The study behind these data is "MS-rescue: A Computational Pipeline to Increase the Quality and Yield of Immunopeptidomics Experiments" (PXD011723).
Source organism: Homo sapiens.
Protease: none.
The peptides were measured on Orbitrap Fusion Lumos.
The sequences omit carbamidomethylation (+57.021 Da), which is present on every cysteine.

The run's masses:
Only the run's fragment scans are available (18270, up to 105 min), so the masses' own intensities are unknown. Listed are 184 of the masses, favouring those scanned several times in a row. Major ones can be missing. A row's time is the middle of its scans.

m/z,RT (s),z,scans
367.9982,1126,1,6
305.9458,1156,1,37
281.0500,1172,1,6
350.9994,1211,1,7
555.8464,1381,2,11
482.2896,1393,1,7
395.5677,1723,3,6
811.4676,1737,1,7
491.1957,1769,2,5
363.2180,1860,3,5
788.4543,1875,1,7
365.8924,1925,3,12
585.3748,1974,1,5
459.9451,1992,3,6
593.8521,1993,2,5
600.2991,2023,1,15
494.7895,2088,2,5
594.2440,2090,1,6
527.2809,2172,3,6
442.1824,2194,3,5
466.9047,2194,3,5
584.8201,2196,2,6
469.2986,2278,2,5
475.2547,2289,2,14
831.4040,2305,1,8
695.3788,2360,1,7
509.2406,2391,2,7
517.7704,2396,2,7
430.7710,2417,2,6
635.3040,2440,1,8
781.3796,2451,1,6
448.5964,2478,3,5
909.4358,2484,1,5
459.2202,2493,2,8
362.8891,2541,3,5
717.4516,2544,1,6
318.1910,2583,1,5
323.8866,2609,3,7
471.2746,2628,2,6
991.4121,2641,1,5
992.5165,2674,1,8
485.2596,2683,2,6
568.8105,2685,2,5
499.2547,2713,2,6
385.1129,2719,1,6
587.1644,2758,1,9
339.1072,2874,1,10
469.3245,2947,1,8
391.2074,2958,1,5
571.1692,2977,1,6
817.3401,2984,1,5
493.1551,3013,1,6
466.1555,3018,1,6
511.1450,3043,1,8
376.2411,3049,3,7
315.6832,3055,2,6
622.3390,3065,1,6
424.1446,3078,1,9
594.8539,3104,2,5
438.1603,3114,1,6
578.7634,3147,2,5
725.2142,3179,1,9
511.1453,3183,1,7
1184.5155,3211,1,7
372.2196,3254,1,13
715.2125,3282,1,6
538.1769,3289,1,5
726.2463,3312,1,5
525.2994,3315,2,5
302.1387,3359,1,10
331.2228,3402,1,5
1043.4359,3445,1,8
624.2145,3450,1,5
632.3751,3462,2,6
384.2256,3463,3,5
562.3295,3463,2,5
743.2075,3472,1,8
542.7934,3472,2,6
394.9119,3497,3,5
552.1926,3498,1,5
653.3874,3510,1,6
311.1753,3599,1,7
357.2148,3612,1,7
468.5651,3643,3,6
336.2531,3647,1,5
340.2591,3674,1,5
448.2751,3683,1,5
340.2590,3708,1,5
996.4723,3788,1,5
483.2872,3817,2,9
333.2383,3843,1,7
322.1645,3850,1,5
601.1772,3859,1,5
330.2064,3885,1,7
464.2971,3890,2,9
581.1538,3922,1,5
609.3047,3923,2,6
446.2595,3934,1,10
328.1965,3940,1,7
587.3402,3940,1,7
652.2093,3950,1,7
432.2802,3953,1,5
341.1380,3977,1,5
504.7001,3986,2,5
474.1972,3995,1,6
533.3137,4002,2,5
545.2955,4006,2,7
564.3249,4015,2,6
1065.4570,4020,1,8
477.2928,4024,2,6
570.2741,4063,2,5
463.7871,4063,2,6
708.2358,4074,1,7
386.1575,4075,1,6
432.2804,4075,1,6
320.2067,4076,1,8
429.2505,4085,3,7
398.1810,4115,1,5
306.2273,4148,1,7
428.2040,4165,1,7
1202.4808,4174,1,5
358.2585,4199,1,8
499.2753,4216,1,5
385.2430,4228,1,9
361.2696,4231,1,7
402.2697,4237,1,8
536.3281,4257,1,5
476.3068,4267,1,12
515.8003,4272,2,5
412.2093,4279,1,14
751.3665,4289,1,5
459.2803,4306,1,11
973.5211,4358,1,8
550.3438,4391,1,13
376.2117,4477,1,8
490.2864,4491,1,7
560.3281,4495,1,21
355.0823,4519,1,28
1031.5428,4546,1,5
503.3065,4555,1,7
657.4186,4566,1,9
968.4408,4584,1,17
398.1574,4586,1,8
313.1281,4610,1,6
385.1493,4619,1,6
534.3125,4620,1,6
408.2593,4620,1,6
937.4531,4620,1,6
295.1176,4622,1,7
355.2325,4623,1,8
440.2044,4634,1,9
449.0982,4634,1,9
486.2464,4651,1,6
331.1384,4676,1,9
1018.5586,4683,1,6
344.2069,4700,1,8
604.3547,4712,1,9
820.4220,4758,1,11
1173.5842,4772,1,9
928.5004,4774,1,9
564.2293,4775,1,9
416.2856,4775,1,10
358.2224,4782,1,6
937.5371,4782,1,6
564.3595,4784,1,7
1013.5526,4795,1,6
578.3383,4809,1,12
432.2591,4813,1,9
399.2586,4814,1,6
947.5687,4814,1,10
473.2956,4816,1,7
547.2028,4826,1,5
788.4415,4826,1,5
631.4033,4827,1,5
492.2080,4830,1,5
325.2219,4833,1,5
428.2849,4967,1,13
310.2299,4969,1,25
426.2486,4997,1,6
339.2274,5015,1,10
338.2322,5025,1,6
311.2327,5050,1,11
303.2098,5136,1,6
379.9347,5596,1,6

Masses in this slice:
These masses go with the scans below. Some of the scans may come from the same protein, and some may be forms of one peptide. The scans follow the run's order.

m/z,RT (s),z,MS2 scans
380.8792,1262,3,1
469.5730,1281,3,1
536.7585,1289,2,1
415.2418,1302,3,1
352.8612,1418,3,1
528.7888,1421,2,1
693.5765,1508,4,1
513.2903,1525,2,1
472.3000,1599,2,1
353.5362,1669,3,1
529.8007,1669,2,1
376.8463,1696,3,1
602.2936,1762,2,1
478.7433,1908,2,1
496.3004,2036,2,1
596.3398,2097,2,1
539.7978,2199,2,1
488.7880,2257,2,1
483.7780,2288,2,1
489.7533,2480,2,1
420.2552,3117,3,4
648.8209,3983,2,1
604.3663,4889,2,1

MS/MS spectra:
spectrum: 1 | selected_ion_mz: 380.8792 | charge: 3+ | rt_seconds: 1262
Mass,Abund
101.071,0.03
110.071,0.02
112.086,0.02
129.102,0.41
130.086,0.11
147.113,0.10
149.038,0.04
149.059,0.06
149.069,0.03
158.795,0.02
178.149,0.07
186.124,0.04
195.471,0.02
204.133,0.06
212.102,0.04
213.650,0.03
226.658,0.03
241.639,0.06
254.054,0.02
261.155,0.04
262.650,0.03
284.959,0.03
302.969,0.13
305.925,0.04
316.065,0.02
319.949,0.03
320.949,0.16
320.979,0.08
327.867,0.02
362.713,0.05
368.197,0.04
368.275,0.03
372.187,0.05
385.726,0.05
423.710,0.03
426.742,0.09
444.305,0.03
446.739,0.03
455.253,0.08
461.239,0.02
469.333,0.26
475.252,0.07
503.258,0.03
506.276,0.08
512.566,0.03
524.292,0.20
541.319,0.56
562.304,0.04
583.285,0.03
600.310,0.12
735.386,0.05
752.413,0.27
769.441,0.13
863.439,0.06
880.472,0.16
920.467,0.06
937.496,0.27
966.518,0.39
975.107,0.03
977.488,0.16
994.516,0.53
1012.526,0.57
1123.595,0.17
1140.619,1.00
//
Putative IDs: {"RIRDPNQGGK": "99%"}
From: Eukaryotic translation initiation factor 4 gamma 1 (EIF4G1, Q04637) (or a close relative)
Matched peaks:
ion	m/z
precursor	1140.619
b4	541.319
b9	994.516
y1-H2O	129.102
y9-H2O	966.518
b6	752.413
b8	937.496
b4-NH3	524.292
b9-NH3	977.488
b7	880.472
y6	600.310
y1-NH3	130.086
y1	147.113
b8-NH3	920.467
y2	204.133
b7-NH3	863.439
b6-NH3	735.386
y4-NH3	372.187
y3	261.155
y2-H2O	186.124
b6-NH3^2+	368.197
internal-PN	212.102
y6-NH3	583.285
imm(Q)	101.071
b3^2+	213.650
b4-NH3^2+	262.650
y5	503.258
imm(R-NH3)	112.086

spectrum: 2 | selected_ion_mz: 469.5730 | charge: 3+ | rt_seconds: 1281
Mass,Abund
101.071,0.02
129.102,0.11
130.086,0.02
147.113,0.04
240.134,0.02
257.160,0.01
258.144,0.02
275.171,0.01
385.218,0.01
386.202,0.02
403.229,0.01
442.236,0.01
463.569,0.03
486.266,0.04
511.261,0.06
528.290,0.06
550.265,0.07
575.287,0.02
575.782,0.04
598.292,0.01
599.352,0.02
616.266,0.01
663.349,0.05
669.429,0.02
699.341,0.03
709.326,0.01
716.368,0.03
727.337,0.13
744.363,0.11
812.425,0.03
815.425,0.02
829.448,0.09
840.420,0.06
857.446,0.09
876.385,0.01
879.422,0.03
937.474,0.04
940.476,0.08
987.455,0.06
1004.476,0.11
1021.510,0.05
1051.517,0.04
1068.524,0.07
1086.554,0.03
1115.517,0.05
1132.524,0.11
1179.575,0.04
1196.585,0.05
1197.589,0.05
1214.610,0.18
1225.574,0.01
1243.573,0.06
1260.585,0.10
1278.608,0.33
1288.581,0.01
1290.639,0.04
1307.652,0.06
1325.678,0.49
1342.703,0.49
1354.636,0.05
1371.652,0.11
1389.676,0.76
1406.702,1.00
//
Putative IDs: {"KQRDSEIM[Oxidation]QQK": "99%"}
From: Small EDRK-rich factor 2 (SERF2, P84101)
Matched peaks:
ion	m/z
precursor	1406.702
y10	1278.608
y10-CH4SO	1214.610
b6-NH3	727.337
b8	1004.476
b6	744.363
y1-H2O	129.102
b7	857.446
a7	829.448
y4	550.265
b8-NH3	987.455
b7-NH3	840.420
b4-NH3	511.261
b4	528.290
b10-NH3	1243.573
y5	663.349
b9-NH3	1115.517
y4-CH4SO	486.266
y1	147.113
y9^2+	575.782
a6	716.368
y9-CH4SO	1086.554
y7	879.422
precursor-H2O^3+	463.569
y1-NH3	130.086
y3-NH3	386.202
y5-CH4SO	599.352
b2-NH3	240.134
y2-NH3	258.144
imm(Q)	101.071
y7-CH4SO	815.425
y3-H2O	385.218
y2	275.171
y3	403.229
b2	257.160
b5-NH3	598.292

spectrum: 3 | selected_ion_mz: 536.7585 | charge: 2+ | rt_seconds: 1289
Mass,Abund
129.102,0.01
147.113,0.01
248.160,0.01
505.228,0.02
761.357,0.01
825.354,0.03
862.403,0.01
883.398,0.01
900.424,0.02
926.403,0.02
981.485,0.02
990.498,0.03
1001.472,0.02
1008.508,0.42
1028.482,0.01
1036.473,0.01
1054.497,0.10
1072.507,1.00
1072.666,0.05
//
Putative IDs: {"ATYREGM[Oxidation]TK": "90%"}
From: Proteasome subunit beta type-6 (PSMB6, P28072)
Matched peaks:
ion	m/z
precursor	1072.507
b7	825.354
y7	900.424
y8	1001.472
b8	926.403
y1-H2O	129.102
b8-CH4SO	862.403
y1	147.113
y7-NH3	883.398
y2	248.160
b7-CH4SO	761.357

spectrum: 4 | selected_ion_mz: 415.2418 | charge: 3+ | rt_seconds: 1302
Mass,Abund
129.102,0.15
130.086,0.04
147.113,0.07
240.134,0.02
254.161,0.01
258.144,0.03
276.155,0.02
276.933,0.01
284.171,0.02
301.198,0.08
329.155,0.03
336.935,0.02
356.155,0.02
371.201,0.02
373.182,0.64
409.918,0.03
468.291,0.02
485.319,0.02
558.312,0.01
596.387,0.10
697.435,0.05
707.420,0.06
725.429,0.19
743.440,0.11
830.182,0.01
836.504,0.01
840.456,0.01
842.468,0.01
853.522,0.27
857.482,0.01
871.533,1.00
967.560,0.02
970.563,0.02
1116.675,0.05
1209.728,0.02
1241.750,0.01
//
Putative IDs: {"RTDPRLTKEK": "90%"}
From: Zinc finger protein 638 (ZNF638, Q14966)
Matched peaks:
ion	m/z
y7	871.533
b3	373.182
y7-H2O	853.522
internal-PRLTKE	725.429
y1-H2O	129.102
internal-PRLTK	596.387
y1	147.113
y1-NH3	130.086
y2-H2O	258.144
b3-NH3	356.155
y2	276.155
internal-PRLT	468.291
internal-PR	254.161

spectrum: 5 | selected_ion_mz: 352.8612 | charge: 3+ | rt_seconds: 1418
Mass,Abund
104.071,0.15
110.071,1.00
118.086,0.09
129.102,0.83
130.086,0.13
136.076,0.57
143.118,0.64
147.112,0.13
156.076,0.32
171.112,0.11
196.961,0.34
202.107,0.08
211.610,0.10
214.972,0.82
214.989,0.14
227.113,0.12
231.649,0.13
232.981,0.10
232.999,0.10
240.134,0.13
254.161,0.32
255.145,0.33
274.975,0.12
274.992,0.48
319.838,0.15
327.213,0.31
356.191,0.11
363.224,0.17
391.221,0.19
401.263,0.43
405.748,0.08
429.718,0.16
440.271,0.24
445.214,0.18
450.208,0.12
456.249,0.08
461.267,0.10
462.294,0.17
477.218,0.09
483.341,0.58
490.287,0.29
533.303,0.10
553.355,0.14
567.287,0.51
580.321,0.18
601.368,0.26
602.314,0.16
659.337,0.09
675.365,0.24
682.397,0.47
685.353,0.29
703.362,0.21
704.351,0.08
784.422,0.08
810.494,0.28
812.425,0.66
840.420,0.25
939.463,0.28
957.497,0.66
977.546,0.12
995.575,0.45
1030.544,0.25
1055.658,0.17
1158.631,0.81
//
Putative IDs: {"VPRHPNTHV": "99%"}
From: Friend leukemia integration 1 transcription factor (FLI1, Q01543)
Matched peaks:
ion	m/z
imm(H)	110.071
y8	957.497
y5	567.287
y2	255.145
b4	490.287
a4	462.294
y8^3+	319.838
y3	356.191
y1	118.086
b7-H2O	784.422
y6	704.351

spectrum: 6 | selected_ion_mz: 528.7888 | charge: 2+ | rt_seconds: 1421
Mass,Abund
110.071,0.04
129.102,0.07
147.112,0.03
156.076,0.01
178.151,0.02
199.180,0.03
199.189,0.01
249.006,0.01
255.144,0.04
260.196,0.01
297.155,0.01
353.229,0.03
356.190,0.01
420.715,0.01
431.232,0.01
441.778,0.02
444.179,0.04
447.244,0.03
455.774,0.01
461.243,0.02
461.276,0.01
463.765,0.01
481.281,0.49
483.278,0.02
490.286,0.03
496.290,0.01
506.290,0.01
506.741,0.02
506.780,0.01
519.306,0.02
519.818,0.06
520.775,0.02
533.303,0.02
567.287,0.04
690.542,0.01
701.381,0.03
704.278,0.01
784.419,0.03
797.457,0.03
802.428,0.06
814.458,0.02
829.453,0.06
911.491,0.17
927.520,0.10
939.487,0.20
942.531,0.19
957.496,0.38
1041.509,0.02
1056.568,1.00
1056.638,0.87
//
The same neutral mass as scan 5, at another charge and at about the same time. The peaks in common include scan 5's b4, y2, y3, y5 and y8.
Putative IDs: {"VPRHPNTHV": "99%"}
From: Friend leukemia integration 1 transcription factor (FLI1, Q01543)
Matched peaks:
ion	m/z
precursor	1056.568
y8	957.496
b8	939.487
a8	911.491
b7	802.428
y2	255.144
y5	567.287
imm(H)	110.071
b7-H2O	784.419
b6	701.381
b4	490.286
b3	353.229
b8-H2O^2+	461.243
y3	356.190

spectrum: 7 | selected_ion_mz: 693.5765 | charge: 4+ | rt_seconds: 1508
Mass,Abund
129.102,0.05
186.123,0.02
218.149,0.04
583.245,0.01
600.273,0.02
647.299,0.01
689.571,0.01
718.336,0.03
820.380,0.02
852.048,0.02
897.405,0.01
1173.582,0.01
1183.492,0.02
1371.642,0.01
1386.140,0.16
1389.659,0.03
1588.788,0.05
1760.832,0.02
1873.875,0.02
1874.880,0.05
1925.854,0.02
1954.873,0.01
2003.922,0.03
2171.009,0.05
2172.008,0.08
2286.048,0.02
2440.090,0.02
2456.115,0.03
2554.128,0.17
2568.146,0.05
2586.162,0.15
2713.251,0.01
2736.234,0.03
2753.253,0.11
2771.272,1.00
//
Putative IDs: no confident match

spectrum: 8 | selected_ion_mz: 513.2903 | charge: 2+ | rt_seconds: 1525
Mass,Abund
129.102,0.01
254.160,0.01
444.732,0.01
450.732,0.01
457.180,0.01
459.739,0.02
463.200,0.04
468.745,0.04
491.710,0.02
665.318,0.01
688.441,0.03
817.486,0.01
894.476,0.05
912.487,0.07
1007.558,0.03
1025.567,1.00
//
Putative IDs: {"[Gln->pyro-Glu]-QPESGKRKL": "90%"}
From: Protein phosphatase 1G (PPM1G, O15355)
Matched peaks:
ion	m/z
precursor	1025.567
b8	894.476
y6	688.441
y7	817.486

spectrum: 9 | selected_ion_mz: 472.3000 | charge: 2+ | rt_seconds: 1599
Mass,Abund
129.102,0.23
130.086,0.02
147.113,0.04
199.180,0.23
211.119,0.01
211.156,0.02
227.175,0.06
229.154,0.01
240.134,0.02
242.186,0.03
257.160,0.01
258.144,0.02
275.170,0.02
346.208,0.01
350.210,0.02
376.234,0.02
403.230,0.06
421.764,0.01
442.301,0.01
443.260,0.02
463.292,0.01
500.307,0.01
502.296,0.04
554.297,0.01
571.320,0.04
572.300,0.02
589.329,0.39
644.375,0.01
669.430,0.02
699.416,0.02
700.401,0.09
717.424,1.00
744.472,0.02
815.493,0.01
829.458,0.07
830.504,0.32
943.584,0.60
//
Putative IDs: {"LLKSVGAQK": "99%"}
From: E3 ubiquitin-protein ligase Mdm2 (MDM2, Q00987)
Matched peaks:
ion	m/z
y7	717.424
y6	589.329
y8	830.504
a2	199.180
y1-H2O	129.102
y7-NH3	700.401
b2	227.175
y4	403.230
y5	502.296
y6-H2O	571.320
y1	147.113
internal-LK	242.186
y1-NH3	130.086
y7-H2O^2+	350.210
b7	669.430
y7-H2O	699.416
y2	275.170
y2-NH3	258.144
y6-NH3	572.300
y2-H2O	257.160
b4	442.301
y3	346.208
precursor-H2O^2+	463.292

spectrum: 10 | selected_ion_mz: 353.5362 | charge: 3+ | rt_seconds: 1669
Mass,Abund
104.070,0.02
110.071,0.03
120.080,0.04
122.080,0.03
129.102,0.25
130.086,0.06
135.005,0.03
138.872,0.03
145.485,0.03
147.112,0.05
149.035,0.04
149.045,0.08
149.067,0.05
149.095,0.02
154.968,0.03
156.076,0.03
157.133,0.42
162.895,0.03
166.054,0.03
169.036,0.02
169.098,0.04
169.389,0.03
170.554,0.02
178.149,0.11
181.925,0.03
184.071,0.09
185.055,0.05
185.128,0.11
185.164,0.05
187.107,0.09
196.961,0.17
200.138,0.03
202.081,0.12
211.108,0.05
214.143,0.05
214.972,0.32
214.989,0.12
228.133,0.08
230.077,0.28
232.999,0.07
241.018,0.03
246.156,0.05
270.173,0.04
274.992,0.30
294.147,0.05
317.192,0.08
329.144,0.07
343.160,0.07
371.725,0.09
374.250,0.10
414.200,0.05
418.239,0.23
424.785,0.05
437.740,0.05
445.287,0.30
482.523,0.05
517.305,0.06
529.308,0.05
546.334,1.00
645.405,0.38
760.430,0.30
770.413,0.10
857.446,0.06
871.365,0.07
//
Putative IDs: {"ALNDVTAARK": "99%"}
From: Tetratricopeptide repeat protein 4 (TTC4, O95801)
Matched peaks:
ion	m/z
y5	546.334
a2	157.133
y6	645.405
y7	760.430
y4	445.287
internal-ND	230.077
y1-H2O	129.102
internal-ND-CO	202.081
b2	185.128
y3	374.250
internal-LN	228.133
internal-NDV	329.144
internal-LND	343.160
y1-NH3	130.086
y8-NH3	857.446
y5-NH3	529.308
y8^2+	437.740
b4	414.200
y1	147.112
internal-LN-CO	200.138

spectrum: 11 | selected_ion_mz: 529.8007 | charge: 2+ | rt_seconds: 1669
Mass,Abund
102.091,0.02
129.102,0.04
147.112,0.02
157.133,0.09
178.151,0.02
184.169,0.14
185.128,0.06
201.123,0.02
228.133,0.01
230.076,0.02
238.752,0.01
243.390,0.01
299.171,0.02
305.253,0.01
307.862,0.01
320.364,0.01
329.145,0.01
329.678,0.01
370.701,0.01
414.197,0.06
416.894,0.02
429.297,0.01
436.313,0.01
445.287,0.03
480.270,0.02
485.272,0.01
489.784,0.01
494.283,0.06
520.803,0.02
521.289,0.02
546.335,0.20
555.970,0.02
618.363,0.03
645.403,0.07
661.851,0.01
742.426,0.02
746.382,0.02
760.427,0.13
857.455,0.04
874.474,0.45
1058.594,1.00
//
Same neutral mass as scan 10, in a different charge state and at about the same time. Recurring here: scan 10's b2, b4, y1, y4, y5, y6 and y7.
Putative IDs: {"ALNDVTAARK": "99%"}
From: Tetratricopeptide repeat protein 4 (TTC4, O95801)
Matched peaks:
ion	m/z
precursor	1058.594
y8	874.474
y5	546.335
y7	760.427
a2	157.133
y6	645.403
b4	414.197
y9^2+	494.283
b2	185.128
y1-H2O	129.102
y4	445.287
precursor-NH3^2+	521.289
internal-VT	201.123
internal-ND	230.076
y1	147.112
b3	299.171
y7-H2O	742.426
y9-H2O^2+	485.272
internal-LN	228.133
internal-NDV	329.145

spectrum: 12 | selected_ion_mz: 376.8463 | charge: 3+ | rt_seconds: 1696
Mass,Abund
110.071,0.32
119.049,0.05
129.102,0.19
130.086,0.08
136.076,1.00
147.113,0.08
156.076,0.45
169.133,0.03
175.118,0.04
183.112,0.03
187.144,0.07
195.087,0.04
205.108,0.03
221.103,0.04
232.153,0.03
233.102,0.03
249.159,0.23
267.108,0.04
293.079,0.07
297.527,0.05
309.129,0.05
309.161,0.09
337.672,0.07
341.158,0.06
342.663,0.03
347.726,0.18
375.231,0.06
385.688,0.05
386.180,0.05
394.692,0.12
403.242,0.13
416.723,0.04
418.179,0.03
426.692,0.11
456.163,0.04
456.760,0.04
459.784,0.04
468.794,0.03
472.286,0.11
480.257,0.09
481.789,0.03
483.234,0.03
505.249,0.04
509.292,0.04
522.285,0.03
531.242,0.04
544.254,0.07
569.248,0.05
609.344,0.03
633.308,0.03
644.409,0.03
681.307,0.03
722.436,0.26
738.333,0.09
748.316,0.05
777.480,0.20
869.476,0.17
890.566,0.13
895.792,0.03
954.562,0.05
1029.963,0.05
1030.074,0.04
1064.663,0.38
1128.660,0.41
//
Putative IDs: {"YINGHM[Oxidation]LQH": "99%"}
From: Protein deacetylase HDAC6 (HDAC6, Q9UBN7)
Matched peaks:
ion	m/z
imm(Y)	136.076
y1	156.076
imm(H)	110.071
a2	249.159
y7-CH4SO^2+	394.692
y7^2+	426.692
y4-CH4SO	480.257
y5-CH4SO^2+	309.161
y6	738.333
y4	544.254
y5^2+	341.158
internal-NGH	309.129
y2-NH3	267.108
internal-NGHM[Oxidation]	456.163
y7-NH3^2+	418.179
y8^2+	483.234
y5	681.307

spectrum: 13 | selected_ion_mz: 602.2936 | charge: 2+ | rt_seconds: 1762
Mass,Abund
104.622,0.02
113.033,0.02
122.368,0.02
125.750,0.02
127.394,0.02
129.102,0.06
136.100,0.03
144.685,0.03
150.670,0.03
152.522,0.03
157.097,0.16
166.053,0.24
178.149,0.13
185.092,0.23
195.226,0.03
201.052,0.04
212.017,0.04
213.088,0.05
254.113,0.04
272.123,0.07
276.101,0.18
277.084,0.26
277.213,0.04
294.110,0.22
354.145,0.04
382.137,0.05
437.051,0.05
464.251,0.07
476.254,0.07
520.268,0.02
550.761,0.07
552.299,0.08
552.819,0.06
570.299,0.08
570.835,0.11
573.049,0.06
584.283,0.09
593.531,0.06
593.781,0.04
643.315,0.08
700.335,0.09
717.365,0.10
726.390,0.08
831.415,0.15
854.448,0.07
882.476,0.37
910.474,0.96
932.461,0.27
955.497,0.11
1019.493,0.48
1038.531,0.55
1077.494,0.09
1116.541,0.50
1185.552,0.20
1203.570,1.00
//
Putative IDs: {"SPSTNRGPIQM[Oxidation]": "99%"}
From: Activating transcription factor 7-interacting protein 1 (ATF7IP, Q6VMQ6)
Matched peaks:
ion	m/z
precursor	1203.570
b9	910.474
b10	1038.531
y10	1116.541
y9	1019.493
a9	882.476
y8	932.461
y2-NH3	277.084
y1	166.053
b2	185.092
y2	294.110
y2-H2O	276.101
a2	157.097
y7	831.415
y9-CH4SO	955.497
y6	717.365
b7	700.335
b6	643.315
b3	272.123
precursor-NH3^2+	593.781
b3-H2O	254.113

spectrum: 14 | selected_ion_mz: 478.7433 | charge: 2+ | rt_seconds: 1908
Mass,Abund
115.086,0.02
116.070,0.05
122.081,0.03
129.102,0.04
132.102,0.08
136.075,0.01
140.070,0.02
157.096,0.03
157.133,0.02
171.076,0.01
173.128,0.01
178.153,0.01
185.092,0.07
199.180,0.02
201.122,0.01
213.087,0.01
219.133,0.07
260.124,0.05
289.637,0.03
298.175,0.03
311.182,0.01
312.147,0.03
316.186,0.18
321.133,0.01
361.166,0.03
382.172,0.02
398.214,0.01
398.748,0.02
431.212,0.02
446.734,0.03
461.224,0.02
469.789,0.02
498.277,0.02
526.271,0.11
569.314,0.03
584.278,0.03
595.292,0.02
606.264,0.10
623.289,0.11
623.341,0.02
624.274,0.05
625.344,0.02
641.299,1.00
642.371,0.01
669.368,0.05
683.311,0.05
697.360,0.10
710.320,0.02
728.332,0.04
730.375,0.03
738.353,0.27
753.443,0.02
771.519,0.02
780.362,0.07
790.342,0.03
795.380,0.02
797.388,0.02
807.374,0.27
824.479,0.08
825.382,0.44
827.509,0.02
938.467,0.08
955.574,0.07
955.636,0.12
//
Putative IDs: {"GPRSQDPSL": "99%"}
From: Apoptosis-stimulating of p53 protein 2 (TP53BP2, Q13625)
Matched peaks:
ion	m/z
b6	641.299
b8	825.382
b8-H2O	807.374
b7	738.353
y3	316.186
b6-H2O	623.289
b5	526.271
y1	132.102
internal-PS	185.092
y2	219.133
b6-NH3	624.274
internal-PRSQD	584.278
y3-H2O	298.175
internal-PS-CO	157.096
b7-NH3^2+	361.166
b6-H2O^2+	312.147
a8	797.388
a5	498.277
y4	431.212
internal-DP	213.087
b3	311.182
b4	398.214
y2-H2O	201.122

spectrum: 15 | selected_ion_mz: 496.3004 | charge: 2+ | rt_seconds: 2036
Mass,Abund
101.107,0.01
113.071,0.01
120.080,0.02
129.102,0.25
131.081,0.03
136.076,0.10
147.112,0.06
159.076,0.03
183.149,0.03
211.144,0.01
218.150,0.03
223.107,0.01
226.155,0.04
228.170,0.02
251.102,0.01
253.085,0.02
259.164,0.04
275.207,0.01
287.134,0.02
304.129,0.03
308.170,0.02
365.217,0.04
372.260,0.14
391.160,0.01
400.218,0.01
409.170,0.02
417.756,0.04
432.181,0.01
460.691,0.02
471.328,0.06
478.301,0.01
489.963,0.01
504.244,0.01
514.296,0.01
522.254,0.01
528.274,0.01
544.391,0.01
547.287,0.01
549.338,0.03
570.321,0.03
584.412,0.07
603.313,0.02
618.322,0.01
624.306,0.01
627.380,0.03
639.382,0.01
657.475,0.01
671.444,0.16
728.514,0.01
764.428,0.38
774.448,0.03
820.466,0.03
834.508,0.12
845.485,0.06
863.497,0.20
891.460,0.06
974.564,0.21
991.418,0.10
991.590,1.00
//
Putative IDs: {"KVSQALFAK": "99%"}
From: DNA-binding protein SATB1 (SATB1, Q01826) (or a close relative)
Matched peaks:
ion	m/z
precursor	991.590
y7	764.428
y1-H2O	129.102
y8	863.497
y1	147.112
b8	845.485
y3	365.217
b7	774.448
y2	218.150
y5	549.338
b6	627.380
b2	228.170
internal-SQA	287.134
imm(F)	120.080
b2-NH3	211.144
a1	101.107
b5	514.296
y4	478.301
internal-SQAL	400.218
Probable second peptide in the scan: GTYSLVPKK/2 at m/z 496.79, with b2 159.076, y2 275.207, y3 372.260, b4 409.170, y4 471.328, b5 522.254, y5 584.412, y6 671.444, y7 834.508

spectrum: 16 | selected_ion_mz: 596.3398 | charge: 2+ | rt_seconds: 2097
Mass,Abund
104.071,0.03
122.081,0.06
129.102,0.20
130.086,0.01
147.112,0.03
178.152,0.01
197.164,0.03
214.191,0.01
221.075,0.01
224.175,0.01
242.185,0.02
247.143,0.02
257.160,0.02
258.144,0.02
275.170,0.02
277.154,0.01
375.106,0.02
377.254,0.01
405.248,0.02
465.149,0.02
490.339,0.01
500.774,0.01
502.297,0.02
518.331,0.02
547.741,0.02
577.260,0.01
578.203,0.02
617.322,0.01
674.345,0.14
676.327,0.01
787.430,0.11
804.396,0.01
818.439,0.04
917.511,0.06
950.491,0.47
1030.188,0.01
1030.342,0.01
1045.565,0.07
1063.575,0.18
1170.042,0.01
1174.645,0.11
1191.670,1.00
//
Putative IDs: {"KIYIGDQVQK": "99%"}
From: Exportin-7 (XPO7, Q9UIA9)
Matched peaks:
ion	m/z
precursor	1191.670
y8	950.491
y1-H2O	129.102
y9	1063.575
y6	674.345
y7	787.430
b9	1045.565
b8	917.511
b7	818.439
y1	147.112
b2	242.185
b4	518.331
y4	502.297
y2-NH3	258.144
b3	405.248
y2	275.170
y2-H2O	257.160
y1-NH3	130.086
a4	490.339
b2-H2O	224.175
y5	617.322
a2	214.191
internal-IY	277.154
a3	377.254

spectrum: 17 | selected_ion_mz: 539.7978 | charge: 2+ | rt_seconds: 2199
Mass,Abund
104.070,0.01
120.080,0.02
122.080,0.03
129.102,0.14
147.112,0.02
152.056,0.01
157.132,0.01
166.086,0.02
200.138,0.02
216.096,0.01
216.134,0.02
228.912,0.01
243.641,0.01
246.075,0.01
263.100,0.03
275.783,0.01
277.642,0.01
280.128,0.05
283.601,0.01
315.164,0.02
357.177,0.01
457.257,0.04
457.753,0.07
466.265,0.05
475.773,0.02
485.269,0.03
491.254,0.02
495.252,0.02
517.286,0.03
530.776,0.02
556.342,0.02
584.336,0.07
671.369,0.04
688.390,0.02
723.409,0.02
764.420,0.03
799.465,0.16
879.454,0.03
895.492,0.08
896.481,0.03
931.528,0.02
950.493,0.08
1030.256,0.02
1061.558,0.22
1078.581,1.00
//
Putative IDs: {"KADGIVSKNF": "99%"}
From: Small ribosomal subunit protein eS21 (RPS21, P63220)
Matched peaks:
ion	m/z
precursor	1078.581
b8	799.465
b9-H2O	895.492
y9	950.493
b6	584.336
y2	280.128
b9^2+	457.257
b7	671.369
b9-NH3	896.481
y8	879.454
y2-NH3	263.100
y7	764.420
b5	485.269
y4	495.252
b3	315.164
a6	556.342
y1	166.086
imm(F)	120.080
b2	200.138
internal-ADGI	357.177

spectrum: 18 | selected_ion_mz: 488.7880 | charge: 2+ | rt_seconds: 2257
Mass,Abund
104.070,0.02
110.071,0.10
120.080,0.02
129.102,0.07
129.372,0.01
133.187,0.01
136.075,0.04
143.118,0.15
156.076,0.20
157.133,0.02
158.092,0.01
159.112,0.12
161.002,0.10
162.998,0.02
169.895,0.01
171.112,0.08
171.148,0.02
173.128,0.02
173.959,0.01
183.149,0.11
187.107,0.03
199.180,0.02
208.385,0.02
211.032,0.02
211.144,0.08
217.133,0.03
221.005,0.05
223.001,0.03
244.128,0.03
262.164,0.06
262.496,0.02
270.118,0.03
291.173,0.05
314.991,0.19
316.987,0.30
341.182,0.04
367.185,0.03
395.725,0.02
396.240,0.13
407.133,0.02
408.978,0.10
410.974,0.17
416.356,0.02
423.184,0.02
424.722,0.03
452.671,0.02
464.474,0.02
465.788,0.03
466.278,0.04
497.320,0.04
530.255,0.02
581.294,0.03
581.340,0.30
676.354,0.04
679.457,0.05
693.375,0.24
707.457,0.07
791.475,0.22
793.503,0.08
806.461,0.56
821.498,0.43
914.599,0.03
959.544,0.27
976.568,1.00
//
Putative IDs: {"GLLGRPINH": "99%"}
From: DET1 homolog (DET1, Q7L5Y6)
Matched peaks:
ion	m/z
precursor	976.568
y7	806.461
b8	821.498
y6	693.375
y1	156.076
a2	143.118
imm(H)	110.071
b2	171.112
a8	793.503
b7	707.457
a7	679.457
y6-NH3	676.354
b5	497.320
y2	270.118

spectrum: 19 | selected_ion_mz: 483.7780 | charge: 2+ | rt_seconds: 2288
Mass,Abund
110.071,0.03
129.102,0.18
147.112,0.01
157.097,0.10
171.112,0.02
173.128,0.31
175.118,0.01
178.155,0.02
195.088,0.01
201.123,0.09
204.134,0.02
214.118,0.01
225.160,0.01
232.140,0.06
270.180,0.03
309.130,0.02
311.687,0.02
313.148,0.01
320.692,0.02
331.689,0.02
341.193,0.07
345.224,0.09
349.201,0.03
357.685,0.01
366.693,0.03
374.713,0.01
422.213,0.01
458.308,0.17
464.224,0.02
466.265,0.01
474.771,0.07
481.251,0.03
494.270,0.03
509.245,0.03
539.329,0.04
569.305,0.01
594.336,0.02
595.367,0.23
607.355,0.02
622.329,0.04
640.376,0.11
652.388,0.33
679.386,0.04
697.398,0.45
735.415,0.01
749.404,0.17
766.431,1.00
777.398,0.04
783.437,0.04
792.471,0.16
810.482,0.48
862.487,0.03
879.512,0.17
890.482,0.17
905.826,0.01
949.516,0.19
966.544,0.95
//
Putative IDs: {"SLNGHLLGR": "99%"}
From: Apoptotic protease-activating factor 1 (APAF1, O14727)
Matched peaks:
ion	m/z
y7	766.431
precursor	966.544
y6	652.388
a2	173.128
y5	595.367
y8	879.512
y4	458.308
y7-NH3	749.404
y3	345.224
b2	201.123
precursor-H2O^2+	474.771
y2	232.140
b6	622.329
a5	481.251
b5	509.245
y8-NH3	862.487
imm(H)	110.071
internal-NGH	309.130
internal-LG	171.112
a6	594.336
b7	735.415
internal-GH	195.088
y1	175.118
internal-LNGH	422.213
Probable second peptide in the scan: GVLGTVVHGK/2 at m/z 483.79, with y1 147.112, b2 157.097, y2 204.134, b3 270.180, y3 341.193, y5 539.329, y6 640.376, y7 697.398, y8 810.482

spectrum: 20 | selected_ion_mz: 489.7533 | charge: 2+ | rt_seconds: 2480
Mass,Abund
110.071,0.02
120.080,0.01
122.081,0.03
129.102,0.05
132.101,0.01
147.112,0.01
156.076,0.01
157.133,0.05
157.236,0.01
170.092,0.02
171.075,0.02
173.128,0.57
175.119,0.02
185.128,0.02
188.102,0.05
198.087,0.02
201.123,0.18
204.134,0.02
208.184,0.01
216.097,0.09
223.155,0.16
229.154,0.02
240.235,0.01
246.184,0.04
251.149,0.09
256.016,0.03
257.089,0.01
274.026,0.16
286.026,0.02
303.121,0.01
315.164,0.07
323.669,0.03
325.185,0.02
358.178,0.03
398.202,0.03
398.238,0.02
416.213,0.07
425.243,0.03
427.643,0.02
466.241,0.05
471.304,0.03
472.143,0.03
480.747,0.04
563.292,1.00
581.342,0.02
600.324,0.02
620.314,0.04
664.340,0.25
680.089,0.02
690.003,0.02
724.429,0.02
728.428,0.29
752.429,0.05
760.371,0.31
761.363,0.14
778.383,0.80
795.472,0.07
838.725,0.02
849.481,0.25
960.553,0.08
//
Putative IDs: {"SLNTPGSFR": "99%"}
From: Nuclear distribution protein nudE homolog 1 (NDE1, Q9NXR1)
Matched peaks:
ion	m/z
y5	563.292
y7	778.383
a2	173.128
y7-H2O	760.371
y6	664.340
b2	201.123
y7-NH3	761.363
internal-NT	216.097
b4	416.213
b3	315.164
internal-NT-CO	188.102
y4	466.241
precursor-H2O^2+	480.747
b4-H2O	398.202
y6-H2O^2+	323.669
y1	175.119
internal-NT-H2O	198.087
imm(F)	120.080

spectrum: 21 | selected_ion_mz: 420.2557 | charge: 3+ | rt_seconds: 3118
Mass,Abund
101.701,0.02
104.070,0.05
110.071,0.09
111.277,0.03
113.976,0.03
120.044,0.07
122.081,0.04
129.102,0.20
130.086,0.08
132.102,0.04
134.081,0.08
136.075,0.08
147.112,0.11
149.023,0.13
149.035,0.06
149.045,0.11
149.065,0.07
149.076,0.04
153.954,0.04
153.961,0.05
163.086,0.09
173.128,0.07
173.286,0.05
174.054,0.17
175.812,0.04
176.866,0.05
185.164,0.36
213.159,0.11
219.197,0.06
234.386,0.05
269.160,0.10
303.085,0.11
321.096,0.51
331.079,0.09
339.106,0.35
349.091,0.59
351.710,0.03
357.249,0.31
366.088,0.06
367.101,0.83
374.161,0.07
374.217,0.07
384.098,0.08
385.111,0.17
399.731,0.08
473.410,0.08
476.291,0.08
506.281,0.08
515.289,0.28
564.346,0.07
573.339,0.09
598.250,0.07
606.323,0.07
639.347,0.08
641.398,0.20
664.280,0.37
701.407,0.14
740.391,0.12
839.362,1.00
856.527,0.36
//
Putative IDs: no confident match

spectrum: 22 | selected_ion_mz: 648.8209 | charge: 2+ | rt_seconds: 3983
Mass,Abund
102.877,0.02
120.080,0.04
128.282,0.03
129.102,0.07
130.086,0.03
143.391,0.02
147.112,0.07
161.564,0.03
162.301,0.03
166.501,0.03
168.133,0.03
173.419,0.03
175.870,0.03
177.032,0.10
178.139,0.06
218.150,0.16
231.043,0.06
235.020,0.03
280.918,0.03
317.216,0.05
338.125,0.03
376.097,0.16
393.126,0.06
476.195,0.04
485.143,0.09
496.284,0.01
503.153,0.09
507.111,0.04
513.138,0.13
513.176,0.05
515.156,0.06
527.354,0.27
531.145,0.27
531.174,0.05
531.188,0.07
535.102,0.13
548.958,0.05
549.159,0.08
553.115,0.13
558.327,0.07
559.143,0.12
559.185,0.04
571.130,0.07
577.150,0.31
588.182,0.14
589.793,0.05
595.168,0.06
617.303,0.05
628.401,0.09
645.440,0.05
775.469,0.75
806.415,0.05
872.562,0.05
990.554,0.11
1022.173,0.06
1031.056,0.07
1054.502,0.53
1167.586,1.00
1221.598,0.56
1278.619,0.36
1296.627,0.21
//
Putative IDs: no confident match

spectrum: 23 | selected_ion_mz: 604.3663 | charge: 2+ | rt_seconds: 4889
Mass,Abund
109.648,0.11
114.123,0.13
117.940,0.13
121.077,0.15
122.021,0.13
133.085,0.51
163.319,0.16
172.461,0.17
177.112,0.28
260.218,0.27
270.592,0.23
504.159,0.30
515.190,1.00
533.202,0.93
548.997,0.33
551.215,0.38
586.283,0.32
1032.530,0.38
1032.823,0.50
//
Putative IDs: unidentified

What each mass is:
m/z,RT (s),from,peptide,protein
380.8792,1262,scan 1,RIRDPNQGGK,EIF4G1 (or a close relative)
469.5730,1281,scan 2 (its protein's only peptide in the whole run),KQRDSEIM[Oxidation]QQK,SERF2 (rests on one peptide)
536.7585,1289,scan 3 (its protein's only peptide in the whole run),ATYREGM[Oxidation]TK,PSMB6 (rests on one peptide)
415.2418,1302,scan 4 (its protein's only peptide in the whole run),RTDPRLTKEK,ZNF638 (rests on one peptide)
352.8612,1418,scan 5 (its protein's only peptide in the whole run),VPRHPNTHV,FLI1 (rests on one peptide)
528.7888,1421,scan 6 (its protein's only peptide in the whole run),VPRHPNTHV,FLI1 (rests on one peptide)
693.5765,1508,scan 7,not assigned,-
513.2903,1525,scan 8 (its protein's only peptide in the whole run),[Gln->pyro-Glu]-QPESGKRKL,PPM1G (rests on one peptide)
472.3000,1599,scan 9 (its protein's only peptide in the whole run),LLKSVGAQK,MDM2 (rests on one peptide)
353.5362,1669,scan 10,ALNDVTAARK,TTC4
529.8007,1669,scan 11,ALNDVTAARK,TTC4
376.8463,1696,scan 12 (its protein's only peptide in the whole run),YINGHM[Oxidation]LQH,HDAC6 (rests on one peptide)
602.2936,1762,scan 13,SPSTNRGPIQM[Oxidation],ATF7IP
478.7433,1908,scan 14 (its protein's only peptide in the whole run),GPRSQDPSL,TP53BP2 (rests on one peptide)
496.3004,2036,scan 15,KVSQALFAK,SATB1 (or a close relative)
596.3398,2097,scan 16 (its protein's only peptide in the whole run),KIYIGDQVQK,XPO7 (rests on one peptide)
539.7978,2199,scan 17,KADGIVSKNF,RPS21
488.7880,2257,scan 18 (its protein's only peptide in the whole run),GLLGRPINH,DET1 (rests on one peptide)
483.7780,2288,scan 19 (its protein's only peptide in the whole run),SLNGHLLGR,APAF1 (rests on one peptide)
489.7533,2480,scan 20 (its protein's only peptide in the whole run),SLNTPGSFR,NDE1 (rests on one peptide)
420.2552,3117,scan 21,not assigned,-
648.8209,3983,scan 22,not assigned,-
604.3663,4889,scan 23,not assigned,-